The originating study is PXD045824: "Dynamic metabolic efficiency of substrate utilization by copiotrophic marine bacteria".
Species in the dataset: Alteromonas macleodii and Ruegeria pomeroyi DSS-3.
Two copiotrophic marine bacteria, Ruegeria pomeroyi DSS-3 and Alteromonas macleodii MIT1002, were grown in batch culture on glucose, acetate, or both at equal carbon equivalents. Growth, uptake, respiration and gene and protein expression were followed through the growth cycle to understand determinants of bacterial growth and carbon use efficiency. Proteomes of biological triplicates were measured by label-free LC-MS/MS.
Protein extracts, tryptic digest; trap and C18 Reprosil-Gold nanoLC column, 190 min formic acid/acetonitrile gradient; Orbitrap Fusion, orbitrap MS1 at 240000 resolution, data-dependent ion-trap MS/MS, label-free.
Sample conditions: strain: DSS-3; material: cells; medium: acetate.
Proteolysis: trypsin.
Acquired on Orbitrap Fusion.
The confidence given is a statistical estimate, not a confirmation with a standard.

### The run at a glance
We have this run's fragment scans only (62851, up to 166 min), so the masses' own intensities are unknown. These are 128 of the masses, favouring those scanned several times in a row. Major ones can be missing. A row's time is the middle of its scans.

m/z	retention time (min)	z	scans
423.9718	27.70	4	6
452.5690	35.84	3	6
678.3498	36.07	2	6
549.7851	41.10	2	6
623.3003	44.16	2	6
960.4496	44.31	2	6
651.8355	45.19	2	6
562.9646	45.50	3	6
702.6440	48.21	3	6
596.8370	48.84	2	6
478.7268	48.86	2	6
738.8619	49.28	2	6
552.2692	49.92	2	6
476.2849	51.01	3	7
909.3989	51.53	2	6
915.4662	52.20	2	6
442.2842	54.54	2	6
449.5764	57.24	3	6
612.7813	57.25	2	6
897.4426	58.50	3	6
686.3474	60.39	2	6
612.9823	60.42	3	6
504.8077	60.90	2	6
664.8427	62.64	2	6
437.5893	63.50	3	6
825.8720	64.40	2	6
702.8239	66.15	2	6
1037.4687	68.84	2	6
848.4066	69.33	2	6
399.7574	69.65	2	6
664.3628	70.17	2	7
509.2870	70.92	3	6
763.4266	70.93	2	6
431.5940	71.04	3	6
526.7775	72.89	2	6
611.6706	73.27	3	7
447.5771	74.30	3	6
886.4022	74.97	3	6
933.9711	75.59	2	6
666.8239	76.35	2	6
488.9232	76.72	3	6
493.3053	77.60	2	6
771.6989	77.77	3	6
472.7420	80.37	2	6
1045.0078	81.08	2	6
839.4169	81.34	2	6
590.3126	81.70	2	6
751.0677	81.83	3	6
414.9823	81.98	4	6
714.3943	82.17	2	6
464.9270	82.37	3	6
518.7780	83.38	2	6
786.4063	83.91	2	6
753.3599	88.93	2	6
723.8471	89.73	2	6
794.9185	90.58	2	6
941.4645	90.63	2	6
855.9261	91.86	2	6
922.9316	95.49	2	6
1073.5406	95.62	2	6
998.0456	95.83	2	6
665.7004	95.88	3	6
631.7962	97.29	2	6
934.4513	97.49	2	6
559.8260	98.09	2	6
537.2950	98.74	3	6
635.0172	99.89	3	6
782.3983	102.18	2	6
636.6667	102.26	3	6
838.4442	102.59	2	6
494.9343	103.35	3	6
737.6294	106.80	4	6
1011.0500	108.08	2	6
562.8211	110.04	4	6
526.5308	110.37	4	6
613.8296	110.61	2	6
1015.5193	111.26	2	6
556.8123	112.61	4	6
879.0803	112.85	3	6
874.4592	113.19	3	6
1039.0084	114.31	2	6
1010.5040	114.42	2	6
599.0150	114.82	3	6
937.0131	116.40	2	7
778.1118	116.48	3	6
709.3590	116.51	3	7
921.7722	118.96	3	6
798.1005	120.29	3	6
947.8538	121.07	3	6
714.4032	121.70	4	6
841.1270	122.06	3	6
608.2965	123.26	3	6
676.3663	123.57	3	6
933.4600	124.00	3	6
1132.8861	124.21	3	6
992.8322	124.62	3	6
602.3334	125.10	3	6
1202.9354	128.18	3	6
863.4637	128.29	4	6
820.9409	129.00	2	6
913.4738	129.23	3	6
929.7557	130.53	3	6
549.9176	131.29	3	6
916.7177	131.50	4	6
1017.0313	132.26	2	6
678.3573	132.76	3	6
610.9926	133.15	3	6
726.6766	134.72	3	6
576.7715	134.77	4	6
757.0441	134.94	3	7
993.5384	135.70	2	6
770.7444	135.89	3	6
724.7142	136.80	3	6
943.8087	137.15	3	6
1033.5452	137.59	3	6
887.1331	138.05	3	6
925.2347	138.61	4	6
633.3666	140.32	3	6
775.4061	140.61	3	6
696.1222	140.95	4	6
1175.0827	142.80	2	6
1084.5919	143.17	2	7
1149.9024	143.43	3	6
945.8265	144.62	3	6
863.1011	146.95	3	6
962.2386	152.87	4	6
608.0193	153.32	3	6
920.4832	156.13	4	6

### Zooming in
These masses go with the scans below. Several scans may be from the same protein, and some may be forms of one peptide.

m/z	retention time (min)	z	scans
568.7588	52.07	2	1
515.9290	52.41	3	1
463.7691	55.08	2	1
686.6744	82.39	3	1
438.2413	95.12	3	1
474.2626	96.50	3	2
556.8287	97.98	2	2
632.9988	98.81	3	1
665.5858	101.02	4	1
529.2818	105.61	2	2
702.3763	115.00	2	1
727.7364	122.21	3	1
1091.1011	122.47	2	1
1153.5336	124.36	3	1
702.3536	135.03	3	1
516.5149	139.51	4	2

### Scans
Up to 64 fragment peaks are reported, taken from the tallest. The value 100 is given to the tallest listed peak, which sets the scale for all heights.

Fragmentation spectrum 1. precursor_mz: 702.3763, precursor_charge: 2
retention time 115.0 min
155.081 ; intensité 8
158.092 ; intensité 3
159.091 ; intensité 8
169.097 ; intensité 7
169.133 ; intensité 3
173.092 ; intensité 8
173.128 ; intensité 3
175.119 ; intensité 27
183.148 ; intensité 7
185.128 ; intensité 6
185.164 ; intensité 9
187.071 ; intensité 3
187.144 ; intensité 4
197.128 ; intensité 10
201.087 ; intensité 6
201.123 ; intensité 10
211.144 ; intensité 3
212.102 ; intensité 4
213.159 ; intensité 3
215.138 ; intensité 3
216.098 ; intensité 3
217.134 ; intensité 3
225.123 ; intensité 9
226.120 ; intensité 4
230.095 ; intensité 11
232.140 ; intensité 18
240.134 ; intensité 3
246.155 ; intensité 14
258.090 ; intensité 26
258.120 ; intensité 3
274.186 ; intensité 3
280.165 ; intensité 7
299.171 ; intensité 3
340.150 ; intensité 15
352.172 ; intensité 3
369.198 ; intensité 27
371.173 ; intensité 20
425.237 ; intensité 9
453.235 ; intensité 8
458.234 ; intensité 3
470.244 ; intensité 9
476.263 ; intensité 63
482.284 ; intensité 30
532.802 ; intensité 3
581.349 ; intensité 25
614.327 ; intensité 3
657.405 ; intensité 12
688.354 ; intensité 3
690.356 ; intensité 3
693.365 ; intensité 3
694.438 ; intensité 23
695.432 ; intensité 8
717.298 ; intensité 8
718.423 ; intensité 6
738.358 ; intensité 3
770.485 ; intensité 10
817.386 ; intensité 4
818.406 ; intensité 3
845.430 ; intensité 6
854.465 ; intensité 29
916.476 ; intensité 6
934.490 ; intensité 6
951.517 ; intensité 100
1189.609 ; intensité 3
Labelled peaks: 158.092 = y1-NH3; 175.119 = y1; 183.148 = int(LP-CO); 185.164 = int(LV-CO); 197.128 = a2; 211.144 = int(LP); 213.159 = int(LV); 225.123 = b2; 230.095 = int(PC[Carbamidomethyl]-CO); 232.140 = y2; 258.090 = int(PC[Carbamidomethyl]); 340.150 = b3; 352.172 = y3-NH3; 369.198 = y3; 371.173 = int(LPC[Carbamidomethyl]); 425.237 = a4; 453.235 = b4; 470.244 = int(PC[Carbamidomethyl]LV); 476.263 = y8++; 482.284 = y4; 532.802 = y9++; 581.349 = y5; 693.365 = precursor-H2O++; 694.438 = y6; 854.465 = y7; 934.490 = y8-NH3; 951.517 = y8
Suggested sequence: [Gln->pyro-Glu]-QLDLPC[Carbamidomethyl]LVIHGR (prob. 99%)

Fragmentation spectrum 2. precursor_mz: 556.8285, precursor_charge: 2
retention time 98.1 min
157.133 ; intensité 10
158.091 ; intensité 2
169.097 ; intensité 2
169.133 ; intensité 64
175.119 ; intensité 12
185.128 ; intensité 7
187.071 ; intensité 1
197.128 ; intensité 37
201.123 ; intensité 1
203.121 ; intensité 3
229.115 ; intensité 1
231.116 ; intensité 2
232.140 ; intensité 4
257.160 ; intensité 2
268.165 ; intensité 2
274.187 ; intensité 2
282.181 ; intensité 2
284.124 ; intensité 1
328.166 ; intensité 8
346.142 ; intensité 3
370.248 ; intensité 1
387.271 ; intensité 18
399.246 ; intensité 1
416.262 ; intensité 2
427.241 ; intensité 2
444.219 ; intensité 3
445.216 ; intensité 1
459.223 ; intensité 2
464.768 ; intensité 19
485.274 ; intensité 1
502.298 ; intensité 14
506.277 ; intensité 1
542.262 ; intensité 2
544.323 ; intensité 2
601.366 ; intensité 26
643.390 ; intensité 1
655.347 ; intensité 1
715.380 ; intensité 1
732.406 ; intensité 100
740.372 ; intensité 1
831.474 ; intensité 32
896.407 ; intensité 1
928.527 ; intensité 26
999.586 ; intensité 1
Labelled peaks: 157.133 = a2; 158.091 = y1-NH3; 169.097 = int(AP); 169.133 = int(PV-CO); 175.119 = y1; 185.128 = b2; 197.128 = int(PV); 203.121 = int(VM-CO); 231.116 = int(VM); 257.160 = y2-NH3; 268.165 = int(APV); 274.187 = y2; 282.181 = b3; 328.166 = int(PVM); 346.142 = int(MVD); 370.248 = y3-NH3; 387.271 = y3; 464.768 = y8++; 485.274 = y4-NH3; 502.298 = y4; 542.262 = int(PVMVD); 601.366 = y5; 655.347 = int(PVMVDL); 715.380 = y6-NH3; 732.406 = y6; 831.474 = y7; 928.527 = y8
Suggested sequence: LAPVMVDLVR (prob. 99%)

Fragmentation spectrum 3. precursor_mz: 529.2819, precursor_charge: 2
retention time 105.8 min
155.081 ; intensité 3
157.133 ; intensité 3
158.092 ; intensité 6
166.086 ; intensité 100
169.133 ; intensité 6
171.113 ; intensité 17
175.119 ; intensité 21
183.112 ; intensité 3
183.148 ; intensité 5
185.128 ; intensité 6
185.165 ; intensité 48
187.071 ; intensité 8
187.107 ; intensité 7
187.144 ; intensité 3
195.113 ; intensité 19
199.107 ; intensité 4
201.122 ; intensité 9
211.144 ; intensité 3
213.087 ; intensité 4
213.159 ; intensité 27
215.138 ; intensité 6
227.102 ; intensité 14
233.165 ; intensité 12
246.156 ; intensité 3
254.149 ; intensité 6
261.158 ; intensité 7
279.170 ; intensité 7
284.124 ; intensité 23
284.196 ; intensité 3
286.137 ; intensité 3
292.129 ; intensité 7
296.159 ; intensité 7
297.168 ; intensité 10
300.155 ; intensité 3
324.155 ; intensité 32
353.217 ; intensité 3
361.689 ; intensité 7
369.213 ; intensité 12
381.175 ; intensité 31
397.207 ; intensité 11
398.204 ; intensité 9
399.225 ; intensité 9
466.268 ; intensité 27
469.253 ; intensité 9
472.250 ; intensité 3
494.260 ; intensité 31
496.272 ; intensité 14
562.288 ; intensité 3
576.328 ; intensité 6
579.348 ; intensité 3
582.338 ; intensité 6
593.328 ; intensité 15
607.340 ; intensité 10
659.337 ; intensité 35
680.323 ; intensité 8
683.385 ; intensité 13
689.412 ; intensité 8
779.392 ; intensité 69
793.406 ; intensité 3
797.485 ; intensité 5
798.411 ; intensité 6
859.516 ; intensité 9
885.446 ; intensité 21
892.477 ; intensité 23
Labelled peaks: 166.086 = y1; 185.165 = a2; 187.071 = int(AD); 195.113 = int(PP); 199.107 = int(PE-CO); 213.087 = int(DP); 213.159 = b2; 227.102 = int(PE); 261.158 = y2-H2O; 279.170 = y2; 284.124 = int(ADP); 284.196 = b3; 286.137 = int(VAD); 300.155 = int(EGL); 324.155 = int(PPE); 381.175 = int(ADPP); 397.207 = int(PEGL); 399.225 = b4; 494.260 = int(PPEGL); 496.272 = b5; 562.288 = y5; 593.328 = b6; 659.337 = y6; 779.392 = b8; 892.477 = b9
Suggested sequence: IVADPPEGLF (prob. 99%)
Likely also present: GLSDTLFFR [z=2] - 171.113 = b2; 175.119 = y1; 469.253 = y3; 582.338 = y4; 683.385 = y5; 798.411 = y6; 885.446 = y7

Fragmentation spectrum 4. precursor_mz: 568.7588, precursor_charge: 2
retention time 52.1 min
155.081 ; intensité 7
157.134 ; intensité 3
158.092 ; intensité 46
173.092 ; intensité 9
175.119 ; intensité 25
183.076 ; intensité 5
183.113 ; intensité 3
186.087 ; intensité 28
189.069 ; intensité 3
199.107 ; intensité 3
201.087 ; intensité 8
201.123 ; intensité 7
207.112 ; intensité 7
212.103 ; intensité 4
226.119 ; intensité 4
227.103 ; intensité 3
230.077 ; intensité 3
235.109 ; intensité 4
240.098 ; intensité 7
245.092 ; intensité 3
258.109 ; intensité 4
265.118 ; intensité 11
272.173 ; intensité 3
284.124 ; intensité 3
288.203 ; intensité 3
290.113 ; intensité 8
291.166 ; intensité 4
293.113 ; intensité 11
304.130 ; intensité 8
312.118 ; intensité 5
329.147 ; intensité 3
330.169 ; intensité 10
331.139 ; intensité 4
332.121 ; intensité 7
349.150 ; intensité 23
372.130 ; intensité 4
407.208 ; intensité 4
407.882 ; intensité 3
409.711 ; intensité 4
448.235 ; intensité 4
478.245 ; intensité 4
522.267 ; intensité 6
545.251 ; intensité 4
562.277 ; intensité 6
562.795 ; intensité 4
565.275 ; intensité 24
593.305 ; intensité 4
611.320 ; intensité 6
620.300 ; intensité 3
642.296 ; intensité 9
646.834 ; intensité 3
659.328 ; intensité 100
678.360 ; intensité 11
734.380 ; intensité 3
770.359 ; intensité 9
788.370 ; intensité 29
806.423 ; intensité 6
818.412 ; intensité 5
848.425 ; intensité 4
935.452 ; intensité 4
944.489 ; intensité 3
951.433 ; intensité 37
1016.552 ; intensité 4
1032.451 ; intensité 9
Labelled peaks: 158.092 = a2; 175.119 = y1; 186.087 = b2; 199.107 = int(EP-CO); 207.112 = int(AY-CO); 212.103 = int(PN); 227.103 = int(EP); 235.109 = int(AY); 265.118 = int(YE-CO); 288.203 = y2; 293.113 = int(YE); 330.169 = y5++; 331.139 = b3-H2O; 332.121 = b3-NH3; 349.150 = b3; 372.130 = int(PNC[Carbamidomethyl]); 448.235 = y3; 545.251 = y4-NH3; 562.277 = y4; 642.296 = y5-NH3; 659.328 = y5; 770.359 = y6-H2O; 788.370 = y6; 951.433 = y7
Suggested sequence: NAYEPNC[Carbamidomethyl]LR (prob. 99%)

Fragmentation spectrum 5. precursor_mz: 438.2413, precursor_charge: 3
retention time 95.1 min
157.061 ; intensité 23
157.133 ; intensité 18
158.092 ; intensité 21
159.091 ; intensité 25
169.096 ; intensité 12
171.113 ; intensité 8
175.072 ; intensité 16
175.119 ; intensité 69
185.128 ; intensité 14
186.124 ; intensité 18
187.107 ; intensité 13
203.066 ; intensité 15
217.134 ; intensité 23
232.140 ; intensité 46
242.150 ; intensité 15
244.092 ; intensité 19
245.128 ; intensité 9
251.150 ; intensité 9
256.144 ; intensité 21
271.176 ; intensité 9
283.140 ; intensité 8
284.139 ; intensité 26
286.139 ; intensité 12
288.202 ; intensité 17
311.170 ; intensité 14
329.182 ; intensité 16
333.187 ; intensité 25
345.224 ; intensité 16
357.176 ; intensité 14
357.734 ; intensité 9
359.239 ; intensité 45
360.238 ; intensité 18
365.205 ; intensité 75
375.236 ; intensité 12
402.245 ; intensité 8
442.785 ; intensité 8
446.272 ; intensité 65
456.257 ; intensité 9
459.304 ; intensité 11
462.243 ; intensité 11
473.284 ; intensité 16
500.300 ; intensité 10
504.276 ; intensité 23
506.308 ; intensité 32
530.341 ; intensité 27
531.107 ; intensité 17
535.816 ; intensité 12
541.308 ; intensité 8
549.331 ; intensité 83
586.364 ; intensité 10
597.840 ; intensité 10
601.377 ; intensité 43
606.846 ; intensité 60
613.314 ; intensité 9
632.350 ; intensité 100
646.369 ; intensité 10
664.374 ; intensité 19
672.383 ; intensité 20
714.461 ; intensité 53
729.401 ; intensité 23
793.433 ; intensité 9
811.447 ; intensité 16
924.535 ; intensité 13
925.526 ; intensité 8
Labelled peaks: 158.092 = y1-NH3; 175.072 = a2; 175.119 = y1; 203.066 = b2; 271.176 = y2-NH3; 288.202 = y2; 359.239 = y3; 506.308 = y4; 646.369 = y6-H2O; 664.374 = y6; 793.433 = y7-H2O; 811.447 = y7; 924.535 = y8
Suggested sequence: SDGKLFGTFALR as its M+1 isotope (prob. 99%)

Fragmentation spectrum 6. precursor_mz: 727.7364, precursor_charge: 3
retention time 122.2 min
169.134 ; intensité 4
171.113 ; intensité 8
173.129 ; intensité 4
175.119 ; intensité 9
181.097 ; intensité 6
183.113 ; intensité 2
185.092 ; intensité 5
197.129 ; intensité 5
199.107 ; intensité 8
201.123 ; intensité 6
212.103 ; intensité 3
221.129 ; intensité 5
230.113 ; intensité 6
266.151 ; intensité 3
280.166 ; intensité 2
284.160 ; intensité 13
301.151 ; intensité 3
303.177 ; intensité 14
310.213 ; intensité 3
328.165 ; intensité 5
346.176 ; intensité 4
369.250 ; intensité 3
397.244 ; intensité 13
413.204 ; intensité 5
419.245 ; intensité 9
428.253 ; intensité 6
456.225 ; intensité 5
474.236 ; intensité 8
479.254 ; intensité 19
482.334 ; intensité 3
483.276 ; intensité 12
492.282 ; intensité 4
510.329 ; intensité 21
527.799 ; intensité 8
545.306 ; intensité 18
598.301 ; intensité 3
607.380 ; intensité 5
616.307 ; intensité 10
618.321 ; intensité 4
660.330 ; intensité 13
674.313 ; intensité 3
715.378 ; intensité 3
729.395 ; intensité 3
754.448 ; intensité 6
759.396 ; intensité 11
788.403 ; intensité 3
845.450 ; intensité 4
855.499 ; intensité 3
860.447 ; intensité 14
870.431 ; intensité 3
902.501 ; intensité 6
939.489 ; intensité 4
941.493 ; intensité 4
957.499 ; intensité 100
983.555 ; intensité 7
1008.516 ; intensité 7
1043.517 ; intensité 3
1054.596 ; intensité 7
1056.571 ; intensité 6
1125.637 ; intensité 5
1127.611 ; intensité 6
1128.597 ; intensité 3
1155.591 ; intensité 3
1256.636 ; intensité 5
Labelled peaks: 169.134 = int(PV-CO); 171.113 = int(AV); 173.129 = int(TV-CO); 175.119 = y1; 181.097 = int(PT-H2O); 183.113 = int(TV-H2O); 185.092 = b2; 197.129 = int(PV); 199.107 = int(PT); 201.123 = int(TV); 212.103 = int(TQ-H2O); 230.113 = int(TQ); 266.151 = b3-H2O; 284.160 = b3; 301.151 = int(TQA); 303.177 = y2; 310.213 = int(PVL); 328.165 = int(PFT-H2O); 346.176 = int(PFT); 369.250 = a4; 397.244 = b4; 413.204 = int(PTVD); 474.236 = int(PFTQ); 479.254 = y8++; 482.334 = a5; 510.329 = b5; 545.306 = y4; 607.380 = b6; 616.307 = int(PFTQAA); 660.330 = y5; 754.448 = b7; 759.396 = y6; 855.499 = b8; 860.447 = y7; 939.489 = y8-H2O; 957.499 = y8; 983.555 = b9; 1054.596 = b10; 1056.571 = y9; 1125.637 = b11; 1127.611 = y10
Suggested sequence: SPVLLPFTQAAVPTVDLEQR (prob. 98%)

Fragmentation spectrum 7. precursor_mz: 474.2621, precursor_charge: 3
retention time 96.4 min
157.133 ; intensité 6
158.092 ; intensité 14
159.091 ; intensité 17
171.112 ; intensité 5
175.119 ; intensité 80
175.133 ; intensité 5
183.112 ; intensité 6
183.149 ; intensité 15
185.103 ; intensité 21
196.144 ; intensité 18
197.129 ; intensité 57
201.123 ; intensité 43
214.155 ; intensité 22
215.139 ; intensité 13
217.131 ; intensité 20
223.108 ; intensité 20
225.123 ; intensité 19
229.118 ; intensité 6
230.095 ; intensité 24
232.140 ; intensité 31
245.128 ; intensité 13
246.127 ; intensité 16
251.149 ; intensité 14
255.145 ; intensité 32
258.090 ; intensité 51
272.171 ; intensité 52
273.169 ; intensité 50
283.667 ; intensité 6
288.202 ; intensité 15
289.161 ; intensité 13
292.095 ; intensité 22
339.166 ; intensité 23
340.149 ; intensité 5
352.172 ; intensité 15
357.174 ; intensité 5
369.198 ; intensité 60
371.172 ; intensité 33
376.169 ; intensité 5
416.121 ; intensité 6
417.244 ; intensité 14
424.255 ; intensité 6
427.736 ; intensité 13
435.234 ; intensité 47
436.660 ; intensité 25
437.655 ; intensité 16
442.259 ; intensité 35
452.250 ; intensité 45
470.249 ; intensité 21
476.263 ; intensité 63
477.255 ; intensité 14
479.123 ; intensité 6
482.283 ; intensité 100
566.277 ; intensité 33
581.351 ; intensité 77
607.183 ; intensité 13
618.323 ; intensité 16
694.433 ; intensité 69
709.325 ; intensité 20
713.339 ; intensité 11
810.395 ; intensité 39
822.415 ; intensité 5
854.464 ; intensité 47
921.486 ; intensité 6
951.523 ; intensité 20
Against scan 1, the neutral mass is about 17.03 Da heavier. Shared peaks include scan 1's y2, y3, y4, y5, y6, y7, y8 and y8++. Moved by the same mass: scan 1's b3 to 357.174.
Labelled peaks: 158.092 = y1-NH3; 175.119 = y1; 185.103 = y3++; 201.123 = int(LD-CO); 214.155 = a2; 225.123 = b2-NH3; 229.118 = int(LD); 230.095 = int(PC[Carbamidomethyl]-CO); 232.140 = y2; 251.149 = int(IH); 258.090 = int(PC[Carbamidomethyl]); 339.166 = b3-H2O; 340.149 = b3-NH3; 352.172 = y3-NH3; 357.174 = b3; 369.198 = y3; 371.172 = int(LPC[Carbamidomethyl]); 427.736 = y7++; 452.250 = b4-H2O; 476.263 = y8++; 482.283 = y4; 581.351 = y5; 694.433 = y6; 822.415 = b7-H2O; 854.464 = y7; 921.486 = b8-H2O; 951.523 = y8
Suggested sequence: QLDLPC[Carbamidomethyl]LVIHGR (prob. 99%)

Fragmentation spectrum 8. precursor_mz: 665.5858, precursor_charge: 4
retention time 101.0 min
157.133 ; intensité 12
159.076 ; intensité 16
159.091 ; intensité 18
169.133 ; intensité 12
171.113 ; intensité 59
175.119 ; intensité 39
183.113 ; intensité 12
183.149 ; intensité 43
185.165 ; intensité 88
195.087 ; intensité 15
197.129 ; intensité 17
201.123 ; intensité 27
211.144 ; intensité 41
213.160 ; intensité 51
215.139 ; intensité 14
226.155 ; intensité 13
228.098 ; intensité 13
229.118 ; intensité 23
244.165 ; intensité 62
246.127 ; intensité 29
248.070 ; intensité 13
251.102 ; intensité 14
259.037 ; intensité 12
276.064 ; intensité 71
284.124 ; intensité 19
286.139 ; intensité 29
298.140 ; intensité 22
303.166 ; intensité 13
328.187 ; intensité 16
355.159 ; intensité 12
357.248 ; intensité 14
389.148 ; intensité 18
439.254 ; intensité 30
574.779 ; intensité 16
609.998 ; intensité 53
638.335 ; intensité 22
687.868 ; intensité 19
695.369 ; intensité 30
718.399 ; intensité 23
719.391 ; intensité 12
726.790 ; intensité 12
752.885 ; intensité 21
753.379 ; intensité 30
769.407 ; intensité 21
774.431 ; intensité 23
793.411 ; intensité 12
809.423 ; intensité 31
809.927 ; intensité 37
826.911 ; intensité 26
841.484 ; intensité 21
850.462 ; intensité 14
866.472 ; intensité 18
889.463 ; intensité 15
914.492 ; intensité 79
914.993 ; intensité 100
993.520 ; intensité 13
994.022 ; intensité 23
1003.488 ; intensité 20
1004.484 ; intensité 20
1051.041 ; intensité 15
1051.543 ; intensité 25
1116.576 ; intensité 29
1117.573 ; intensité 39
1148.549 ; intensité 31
Labelled peaks: 171.113 = b2; 226.155 = y2-H2O; 244.165 = y2; 286.139 = b3; 328.187 = y3-NH3; 389.148 = int(LDC[Carbamidomethyl]); 439.254 = int(PLID); 574.779 = y9++; 609.998 = y15+++; 695.369 = y11++; 752.885 = y12++; 809.423 = y13++; 809.927 = y13++ 13C; 914.492 = y15++; 914.993 = y15++ 13C; 993.520 = y17++; 994.022 = y17++ 13C; 1051.041 = y18++; 1051.543 = y18++ 13C; 1148.549 = y9
Suggested sequence: GLDC[Carbamidomethyl]LDGTPLIDIKPNRC[Carbamidomethyl]EFTPK (prob. 90%)

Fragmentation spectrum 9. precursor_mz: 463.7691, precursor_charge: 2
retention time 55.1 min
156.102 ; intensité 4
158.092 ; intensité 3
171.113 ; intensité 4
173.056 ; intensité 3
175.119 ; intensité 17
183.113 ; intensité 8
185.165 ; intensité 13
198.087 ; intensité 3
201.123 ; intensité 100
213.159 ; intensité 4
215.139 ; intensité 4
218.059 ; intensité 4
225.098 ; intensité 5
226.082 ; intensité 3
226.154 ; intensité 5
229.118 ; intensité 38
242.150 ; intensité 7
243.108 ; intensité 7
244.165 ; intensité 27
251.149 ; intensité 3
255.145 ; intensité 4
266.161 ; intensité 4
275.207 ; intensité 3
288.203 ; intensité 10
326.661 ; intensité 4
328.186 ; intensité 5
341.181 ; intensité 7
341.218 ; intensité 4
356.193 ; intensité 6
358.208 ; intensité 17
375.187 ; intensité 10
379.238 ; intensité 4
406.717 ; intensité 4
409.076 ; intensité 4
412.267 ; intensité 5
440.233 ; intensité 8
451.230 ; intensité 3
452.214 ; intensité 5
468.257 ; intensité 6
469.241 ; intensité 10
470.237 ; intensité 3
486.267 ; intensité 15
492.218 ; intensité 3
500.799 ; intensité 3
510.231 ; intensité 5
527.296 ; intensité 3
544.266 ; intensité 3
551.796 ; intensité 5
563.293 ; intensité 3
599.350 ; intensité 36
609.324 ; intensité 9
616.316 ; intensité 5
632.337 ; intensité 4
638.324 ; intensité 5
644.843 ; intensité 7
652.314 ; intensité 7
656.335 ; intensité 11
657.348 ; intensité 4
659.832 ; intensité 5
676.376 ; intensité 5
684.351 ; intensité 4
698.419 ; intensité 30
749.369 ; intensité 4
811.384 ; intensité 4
Labelled peaks: 185.165 = int(LV-CO); 201.123 = a2; 213.159 = int(LV); 226.154 = y2-H2O; 229.118 = b2; 242.150 = int(IQ); 243.108 = int(QN); 244.165 = y2; 328.186 = b3; 341.181 = y3-NH3; 341.218 = int(VIQ); 356.193 = int(IQN); 358.208 = y3; 468.257 = y4-H2O; 469.241 = y4-NH3; 486.267 = y4; 599.350 = y5; 698.419 = y6
Suggested sequence: DLVIQNPK (prob. 99%)

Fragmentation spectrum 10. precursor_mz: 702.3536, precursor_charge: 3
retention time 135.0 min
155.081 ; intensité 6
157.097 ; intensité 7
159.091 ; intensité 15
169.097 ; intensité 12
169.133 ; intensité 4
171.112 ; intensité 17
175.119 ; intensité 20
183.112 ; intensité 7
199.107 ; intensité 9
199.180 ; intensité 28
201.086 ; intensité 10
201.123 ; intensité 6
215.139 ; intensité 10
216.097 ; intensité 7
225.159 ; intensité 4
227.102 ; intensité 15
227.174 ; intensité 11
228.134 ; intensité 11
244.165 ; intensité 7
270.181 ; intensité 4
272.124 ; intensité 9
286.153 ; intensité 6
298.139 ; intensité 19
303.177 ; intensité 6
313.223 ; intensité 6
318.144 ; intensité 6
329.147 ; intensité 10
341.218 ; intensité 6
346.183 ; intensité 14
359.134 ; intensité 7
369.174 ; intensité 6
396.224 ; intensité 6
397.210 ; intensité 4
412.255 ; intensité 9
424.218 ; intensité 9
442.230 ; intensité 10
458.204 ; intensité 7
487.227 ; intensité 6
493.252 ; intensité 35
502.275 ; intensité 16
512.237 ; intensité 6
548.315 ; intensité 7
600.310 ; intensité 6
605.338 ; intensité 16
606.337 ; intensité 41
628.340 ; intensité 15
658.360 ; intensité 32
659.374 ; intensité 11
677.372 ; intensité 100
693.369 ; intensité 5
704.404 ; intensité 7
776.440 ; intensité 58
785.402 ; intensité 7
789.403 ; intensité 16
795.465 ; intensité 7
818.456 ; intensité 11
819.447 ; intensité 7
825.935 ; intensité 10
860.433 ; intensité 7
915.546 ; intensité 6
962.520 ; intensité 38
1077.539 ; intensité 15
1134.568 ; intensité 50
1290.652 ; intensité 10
Labelled peaks: none made
Suggested sequence: unassigned
Seems to contain ions of: LGVGDWVALFNGR [z=2] - 171.112 = b2; 175.119 = y1; 270.181 = b3; 346.183 = y3; 442.230 = b5; 493.252 = y4; 606.337 = y5; 677.372 = y6; 776.440 = y7; 962.520 = y8; 1134.568 = y10; 1290.652 = y12

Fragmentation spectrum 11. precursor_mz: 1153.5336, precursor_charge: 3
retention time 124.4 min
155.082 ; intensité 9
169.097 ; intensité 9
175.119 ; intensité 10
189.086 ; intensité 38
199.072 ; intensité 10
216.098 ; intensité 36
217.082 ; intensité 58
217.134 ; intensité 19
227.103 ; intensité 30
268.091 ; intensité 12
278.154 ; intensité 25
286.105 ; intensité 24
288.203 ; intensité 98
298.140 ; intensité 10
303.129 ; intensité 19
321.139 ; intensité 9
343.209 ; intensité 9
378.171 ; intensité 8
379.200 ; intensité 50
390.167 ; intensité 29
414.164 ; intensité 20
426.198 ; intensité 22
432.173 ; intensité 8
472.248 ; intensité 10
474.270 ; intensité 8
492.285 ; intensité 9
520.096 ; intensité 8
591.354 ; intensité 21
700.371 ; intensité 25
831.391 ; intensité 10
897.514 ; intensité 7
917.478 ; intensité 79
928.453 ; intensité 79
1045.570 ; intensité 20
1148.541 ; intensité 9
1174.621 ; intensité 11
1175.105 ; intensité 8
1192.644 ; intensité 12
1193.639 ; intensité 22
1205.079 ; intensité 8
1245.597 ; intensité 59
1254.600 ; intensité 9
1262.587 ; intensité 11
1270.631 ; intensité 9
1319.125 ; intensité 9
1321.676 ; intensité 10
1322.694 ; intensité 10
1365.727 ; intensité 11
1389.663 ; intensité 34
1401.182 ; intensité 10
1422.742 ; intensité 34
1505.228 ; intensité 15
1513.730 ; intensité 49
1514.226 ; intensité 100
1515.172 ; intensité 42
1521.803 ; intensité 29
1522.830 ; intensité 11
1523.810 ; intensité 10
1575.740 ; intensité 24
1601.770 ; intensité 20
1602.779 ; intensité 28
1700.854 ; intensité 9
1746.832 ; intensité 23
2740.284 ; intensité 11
Labelled peaks: 155.082 = int(PG); 175.119 = y1; 189.086 = a2; 199.072 = b2-H2O; 216.098 = int(SQ); 217.082 = b2; 227.103 = int(PE); 286.105 = b3-H2O; 288.203 = y2; 298.140 = int(PEA); 390.167 = int(PEY); 414.164 = b4-H2O; 432.173 = b4; 474.270 = y4; 700.371 = y6; 831.391 = y7; 928.453 = y8; 1148.541 = y10; 1245.597 = y11; 1262.587 = y23++; 1319.125 = y24++; 1389.663 = y13; 1505.228 = y27-NH3++; 1513.730 = y27++; 1514.226 = y27++ 13C; 1575.740 = b14; 2740.284 = b25-H2O
Suggested sequence: DTSQPEYLEAQIAEHGLWGSPGYPMPEADIR as its M+1 isotope (prob. 80%); alternatively DTSQPEYLEAQ[Deamidated]IAEHGLWGSPGYPMPEADIR (prob. 5%)
Deamidation and a 13C precursor both add about 1 Da.

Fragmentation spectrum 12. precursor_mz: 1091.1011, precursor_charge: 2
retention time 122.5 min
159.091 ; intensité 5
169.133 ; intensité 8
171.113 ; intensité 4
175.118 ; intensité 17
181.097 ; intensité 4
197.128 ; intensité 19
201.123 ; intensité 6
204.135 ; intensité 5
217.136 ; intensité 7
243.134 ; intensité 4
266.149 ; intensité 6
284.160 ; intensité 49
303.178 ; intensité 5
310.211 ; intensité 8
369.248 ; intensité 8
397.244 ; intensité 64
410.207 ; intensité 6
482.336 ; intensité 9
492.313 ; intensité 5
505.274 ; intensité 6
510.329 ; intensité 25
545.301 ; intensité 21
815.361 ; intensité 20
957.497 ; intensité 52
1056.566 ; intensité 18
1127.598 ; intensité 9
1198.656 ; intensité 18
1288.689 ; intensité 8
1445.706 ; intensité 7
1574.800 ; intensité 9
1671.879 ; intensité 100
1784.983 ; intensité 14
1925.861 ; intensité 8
The same neutral mass as scan 6, at another charge and at about the same time. The peaks in common include scan 6's b4, b5, y1, y2, y4, y8, y9 and y10.
Labelled peaks: 169.133 = int(PV-CO); 171.113 = int(AV); 175.118 = y1; 197.128 = int(PV); 201.123 = int(TV); 243.134 = int(LE); 266.149 = b3-H2O; 284.160 = b3; 303.178 = y2; 310.211 = int(PVL); 369.248 = a4; 397.244 = b4; 482.336 = a5; 492.313 = b5-H2O; 510.329 = b5; 545.301 = y4; 957.497 = y8; 1056.566 = y9; 1127.598 = y10; 1198.656 = y11; 1574.800 = y14; 1671.879 = y15; 1784.983 = y16
Suggested sequence: SPVLLPFTQAAVPTVDLEQR (prob. 99%)

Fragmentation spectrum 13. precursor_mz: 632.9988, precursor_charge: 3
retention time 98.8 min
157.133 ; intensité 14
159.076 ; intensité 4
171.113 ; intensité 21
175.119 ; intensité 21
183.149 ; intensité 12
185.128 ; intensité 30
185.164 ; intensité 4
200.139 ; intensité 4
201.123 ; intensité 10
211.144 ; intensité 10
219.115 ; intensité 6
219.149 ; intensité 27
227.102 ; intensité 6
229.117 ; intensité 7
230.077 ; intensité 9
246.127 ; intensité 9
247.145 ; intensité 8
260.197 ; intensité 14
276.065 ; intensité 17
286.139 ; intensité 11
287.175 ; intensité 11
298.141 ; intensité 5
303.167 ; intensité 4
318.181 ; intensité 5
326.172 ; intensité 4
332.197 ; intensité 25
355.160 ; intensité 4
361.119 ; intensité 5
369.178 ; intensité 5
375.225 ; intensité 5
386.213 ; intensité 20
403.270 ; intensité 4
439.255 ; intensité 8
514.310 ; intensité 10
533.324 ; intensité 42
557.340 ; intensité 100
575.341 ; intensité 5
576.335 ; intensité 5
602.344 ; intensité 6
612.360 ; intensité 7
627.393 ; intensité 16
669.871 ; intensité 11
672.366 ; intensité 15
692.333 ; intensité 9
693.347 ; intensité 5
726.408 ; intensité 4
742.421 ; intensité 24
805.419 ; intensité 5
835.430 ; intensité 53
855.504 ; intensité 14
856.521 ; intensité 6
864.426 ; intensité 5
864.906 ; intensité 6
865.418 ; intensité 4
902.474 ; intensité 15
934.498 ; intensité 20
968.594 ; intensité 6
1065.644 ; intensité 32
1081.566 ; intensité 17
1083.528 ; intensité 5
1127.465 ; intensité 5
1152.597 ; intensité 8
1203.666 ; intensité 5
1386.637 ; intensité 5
Relative to scan 8, the neutral mass is about 762.34 Da lighter. Shared peaks include scan 8's b2 and b3. Shifted by that mass, divided by the ion's charge: that scan's y9 to 386.213 (y3 here), y15++ to 533.324 (y9++ here), y17++ to 612.360 (y11++ here), y18++ to 669.871 (y12++ here).
Labelled peaks: 171.113 = b2; 175.119 = y1; 286.139 = b3; 386.213 = y3; 439.255 = int(PLID); 514.310 = y4; 533.324 = y9++; 612.360 = y11++; 627.393 = y5; 669.871 = y12++; 726.408 = y13++; 742.421 = y6; 855.504 = y7; 968.594 = y8; 1065.644 = y9
Suggested sequence: GLDC[Carbamidomethyl]LDGTPLIDIKPNR (prob. 99%)

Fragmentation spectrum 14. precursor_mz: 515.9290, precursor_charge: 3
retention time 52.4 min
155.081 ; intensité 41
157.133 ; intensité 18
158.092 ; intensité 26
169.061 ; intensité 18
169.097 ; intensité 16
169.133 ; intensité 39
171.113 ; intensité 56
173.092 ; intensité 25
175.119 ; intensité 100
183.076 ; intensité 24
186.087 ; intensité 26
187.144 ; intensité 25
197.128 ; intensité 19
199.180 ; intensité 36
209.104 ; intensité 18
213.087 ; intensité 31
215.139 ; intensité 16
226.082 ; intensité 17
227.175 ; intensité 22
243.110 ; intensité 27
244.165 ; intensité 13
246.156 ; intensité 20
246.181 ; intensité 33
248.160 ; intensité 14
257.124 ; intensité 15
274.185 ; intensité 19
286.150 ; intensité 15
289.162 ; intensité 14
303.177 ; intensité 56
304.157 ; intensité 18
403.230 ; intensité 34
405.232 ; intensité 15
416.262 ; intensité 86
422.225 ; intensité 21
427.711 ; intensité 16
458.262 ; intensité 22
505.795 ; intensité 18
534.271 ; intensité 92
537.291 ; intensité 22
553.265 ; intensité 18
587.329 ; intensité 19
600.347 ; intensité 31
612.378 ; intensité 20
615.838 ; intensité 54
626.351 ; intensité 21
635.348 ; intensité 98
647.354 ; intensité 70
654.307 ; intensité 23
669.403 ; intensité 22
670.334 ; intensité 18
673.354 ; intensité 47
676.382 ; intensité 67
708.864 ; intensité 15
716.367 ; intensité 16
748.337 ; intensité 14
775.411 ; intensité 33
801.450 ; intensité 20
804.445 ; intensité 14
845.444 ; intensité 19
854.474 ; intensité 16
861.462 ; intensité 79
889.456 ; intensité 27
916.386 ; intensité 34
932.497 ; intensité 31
Labelled peaks: 158.092 = y1-NH3; 173.092 = a2; 175.119 = y1; 183.076 = b2-H2O; 243.110 = int(GQG); 246.156 = y2; 286.150 = y3-NH3; 303.177 = y3; 416.262 = y4; 505.795 = y10++; 587.329 = y11++; 612.378 = y6; 615.838 = y12++; 669.403 = y7; 673.354 = y13++; 708.864 = y14++; 854.474 = y9; 916.386 = b9-H2O
Suggested sequence: EADGYRGQGPVLGAR (prob. 99%)

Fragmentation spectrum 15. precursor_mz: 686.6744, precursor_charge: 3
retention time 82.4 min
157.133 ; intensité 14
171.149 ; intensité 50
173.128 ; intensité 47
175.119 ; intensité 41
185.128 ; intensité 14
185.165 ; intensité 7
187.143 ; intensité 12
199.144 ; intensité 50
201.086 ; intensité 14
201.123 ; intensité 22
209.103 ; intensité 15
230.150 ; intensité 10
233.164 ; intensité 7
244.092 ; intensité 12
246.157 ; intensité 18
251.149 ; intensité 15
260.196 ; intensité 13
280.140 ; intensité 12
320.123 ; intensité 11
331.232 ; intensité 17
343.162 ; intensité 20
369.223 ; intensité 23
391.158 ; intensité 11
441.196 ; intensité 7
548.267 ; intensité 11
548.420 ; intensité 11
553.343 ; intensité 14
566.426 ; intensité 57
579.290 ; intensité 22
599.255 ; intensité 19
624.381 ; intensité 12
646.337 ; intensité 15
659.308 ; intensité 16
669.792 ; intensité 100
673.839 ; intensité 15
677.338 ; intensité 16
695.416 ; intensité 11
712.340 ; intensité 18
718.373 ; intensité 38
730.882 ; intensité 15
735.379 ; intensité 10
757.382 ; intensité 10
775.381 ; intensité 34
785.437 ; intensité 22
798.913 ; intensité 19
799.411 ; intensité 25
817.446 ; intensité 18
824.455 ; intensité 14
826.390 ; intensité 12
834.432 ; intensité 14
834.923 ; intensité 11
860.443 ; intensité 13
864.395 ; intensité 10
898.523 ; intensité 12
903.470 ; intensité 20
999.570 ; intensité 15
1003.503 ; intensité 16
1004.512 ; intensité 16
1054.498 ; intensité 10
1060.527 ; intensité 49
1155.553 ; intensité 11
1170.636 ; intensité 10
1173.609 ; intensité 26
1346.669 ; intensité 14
Labelled peaks: 260.196 = y2; 280.140 = int(AAH); 320.123 = b3; 331.232 = y3; 343.162 = int(GGVE); 391.158 = b4; 599.255 = b6; 646.337 = y6; 673.839 = y13++; 712.340 = b7; 775.381 = y7; 798.913 = y15++; 799.411 = y15++ 13C; 826.390 = b9; 834.432 = y16++; 864.395 = b17++; 903.470 = y8; 1004.512 = y9; 1054.498 = b11; 1155.553 = b12; 1346.669 = y13
Suggested sequence: N[Deamidated]GFAAHLGGVETKEEADALK (prob. 98%)

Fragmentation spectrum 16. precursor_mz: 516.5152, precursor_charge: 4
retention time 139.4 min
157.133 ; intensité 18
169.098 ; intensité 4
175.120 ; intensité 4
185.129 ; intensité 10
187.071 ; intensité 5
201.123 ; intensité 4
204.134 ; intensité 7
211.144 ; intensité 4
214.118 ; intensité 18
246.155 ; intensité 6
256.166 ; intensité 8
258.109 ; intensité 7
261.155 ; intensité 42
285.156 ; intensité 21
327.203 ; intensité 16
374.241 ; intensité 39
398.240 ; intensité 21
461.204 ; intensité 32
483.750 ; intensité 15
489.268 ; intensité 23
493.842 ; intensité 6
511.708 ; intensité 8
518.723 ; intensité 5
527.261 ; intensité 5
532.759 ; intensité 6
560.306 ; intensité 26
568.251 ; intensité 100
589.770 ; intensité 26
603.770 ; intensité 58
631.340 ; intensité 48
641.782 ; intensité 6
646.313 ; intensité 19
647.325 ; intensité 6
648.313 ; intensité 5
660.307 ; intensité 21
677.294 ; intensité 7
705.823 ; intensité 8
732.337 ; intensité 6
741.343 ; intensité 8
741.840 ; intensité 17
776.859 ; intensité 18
Labelled peaks: none made
Suggested sequence: none found

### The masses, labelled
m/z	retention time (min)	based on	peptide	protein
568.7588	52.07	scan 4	NAYEPNC[Carbamidomethyl]LR	Uncharacterized protein (V5UZ33)
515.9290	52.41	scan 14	EADGYRGQGPVLGAR	Uncharacterized protein (V5UZ33)
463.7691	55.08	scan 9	DLVIQNPK	TsaA-like domain-containing protein (Q5LP68)
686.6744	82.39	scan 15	N[Deamidated]GFAAHLGGVETKEEADALK	rimM
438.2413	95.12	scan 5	SDGKLFGTFALR as its M+1 isotope	TsaA-like domain-containing protein (Q5LP68)
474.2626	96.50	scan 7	QLDLPC[Carbamidomethyl]LVIHGR	Hydrolase, alpha/beta fold family (Q5LV17)
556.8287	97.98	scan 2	LAPVMVDLVR	Hydrolase, alpha/beta fold family (Q5LV17)
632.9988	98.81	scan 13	GLDC[Carbamidomethyl]LDGTPLIDIKPNR	TsaA-like domain-containing protein (Q5LP68)
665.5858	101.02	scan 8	GLDC[Carbamidomethyl]LDGTPLIDIKPNRC[Carbamidomethyl]EFTPK	TsaA-like domain-containing protein (Q5LP68)
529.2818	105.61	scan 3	IVADPPEGLF	rimM
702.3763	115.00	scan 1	[Gln->pyro-Glu]-QLDLPC[Carbamidomethyl]LVIHGR	Hydrolase, alpha/beta fold family (Q5LV17)
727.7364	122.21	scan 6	SPVLLPFTQAAVPTVDLEQR	rimM
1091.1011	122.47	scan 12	SPVLLPFTQAAVPTVDLEQR	rimM
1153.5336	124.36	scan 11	DTSQPEYLEAQIAEHGLWGSPGYPMPEADIR as its M+1 isotope (uncertain)	Hydrolase, alpha/beta fold family (Q5LV17)
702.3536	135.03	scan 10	unlabelled	-
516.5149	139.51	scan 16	unlabelled	-

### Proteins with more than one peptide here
- Scans 1, 2, 7 and 11: 3 peptides of Hydrolase, alpha/beta fold family (SPO0885, Q5LV17). These scans cover residues 183-213, 248-259 and 295-304 of its 311 residues.
- Scans 3, 6, 12 and 15: 3 peptides of Ribosome maturation factor RimM (rimM, Q5LNF0). These scans cover residues 57-76, 137-156 and 158-167 of its 167 residues.
- Scans 4 and 14: 2 peptides of Uncharacterized protein (SPO3452a, V5UZ33). These scans cover residues 98-112 and 140-148 of its 158 residues.
- Scans 5, 8, 9 and 13: 4 peptides of TsaA-like domain-containing protein (SPO2982, Q5LP68). These scans cover residues 82-101 and 128-150 of its 157 residues.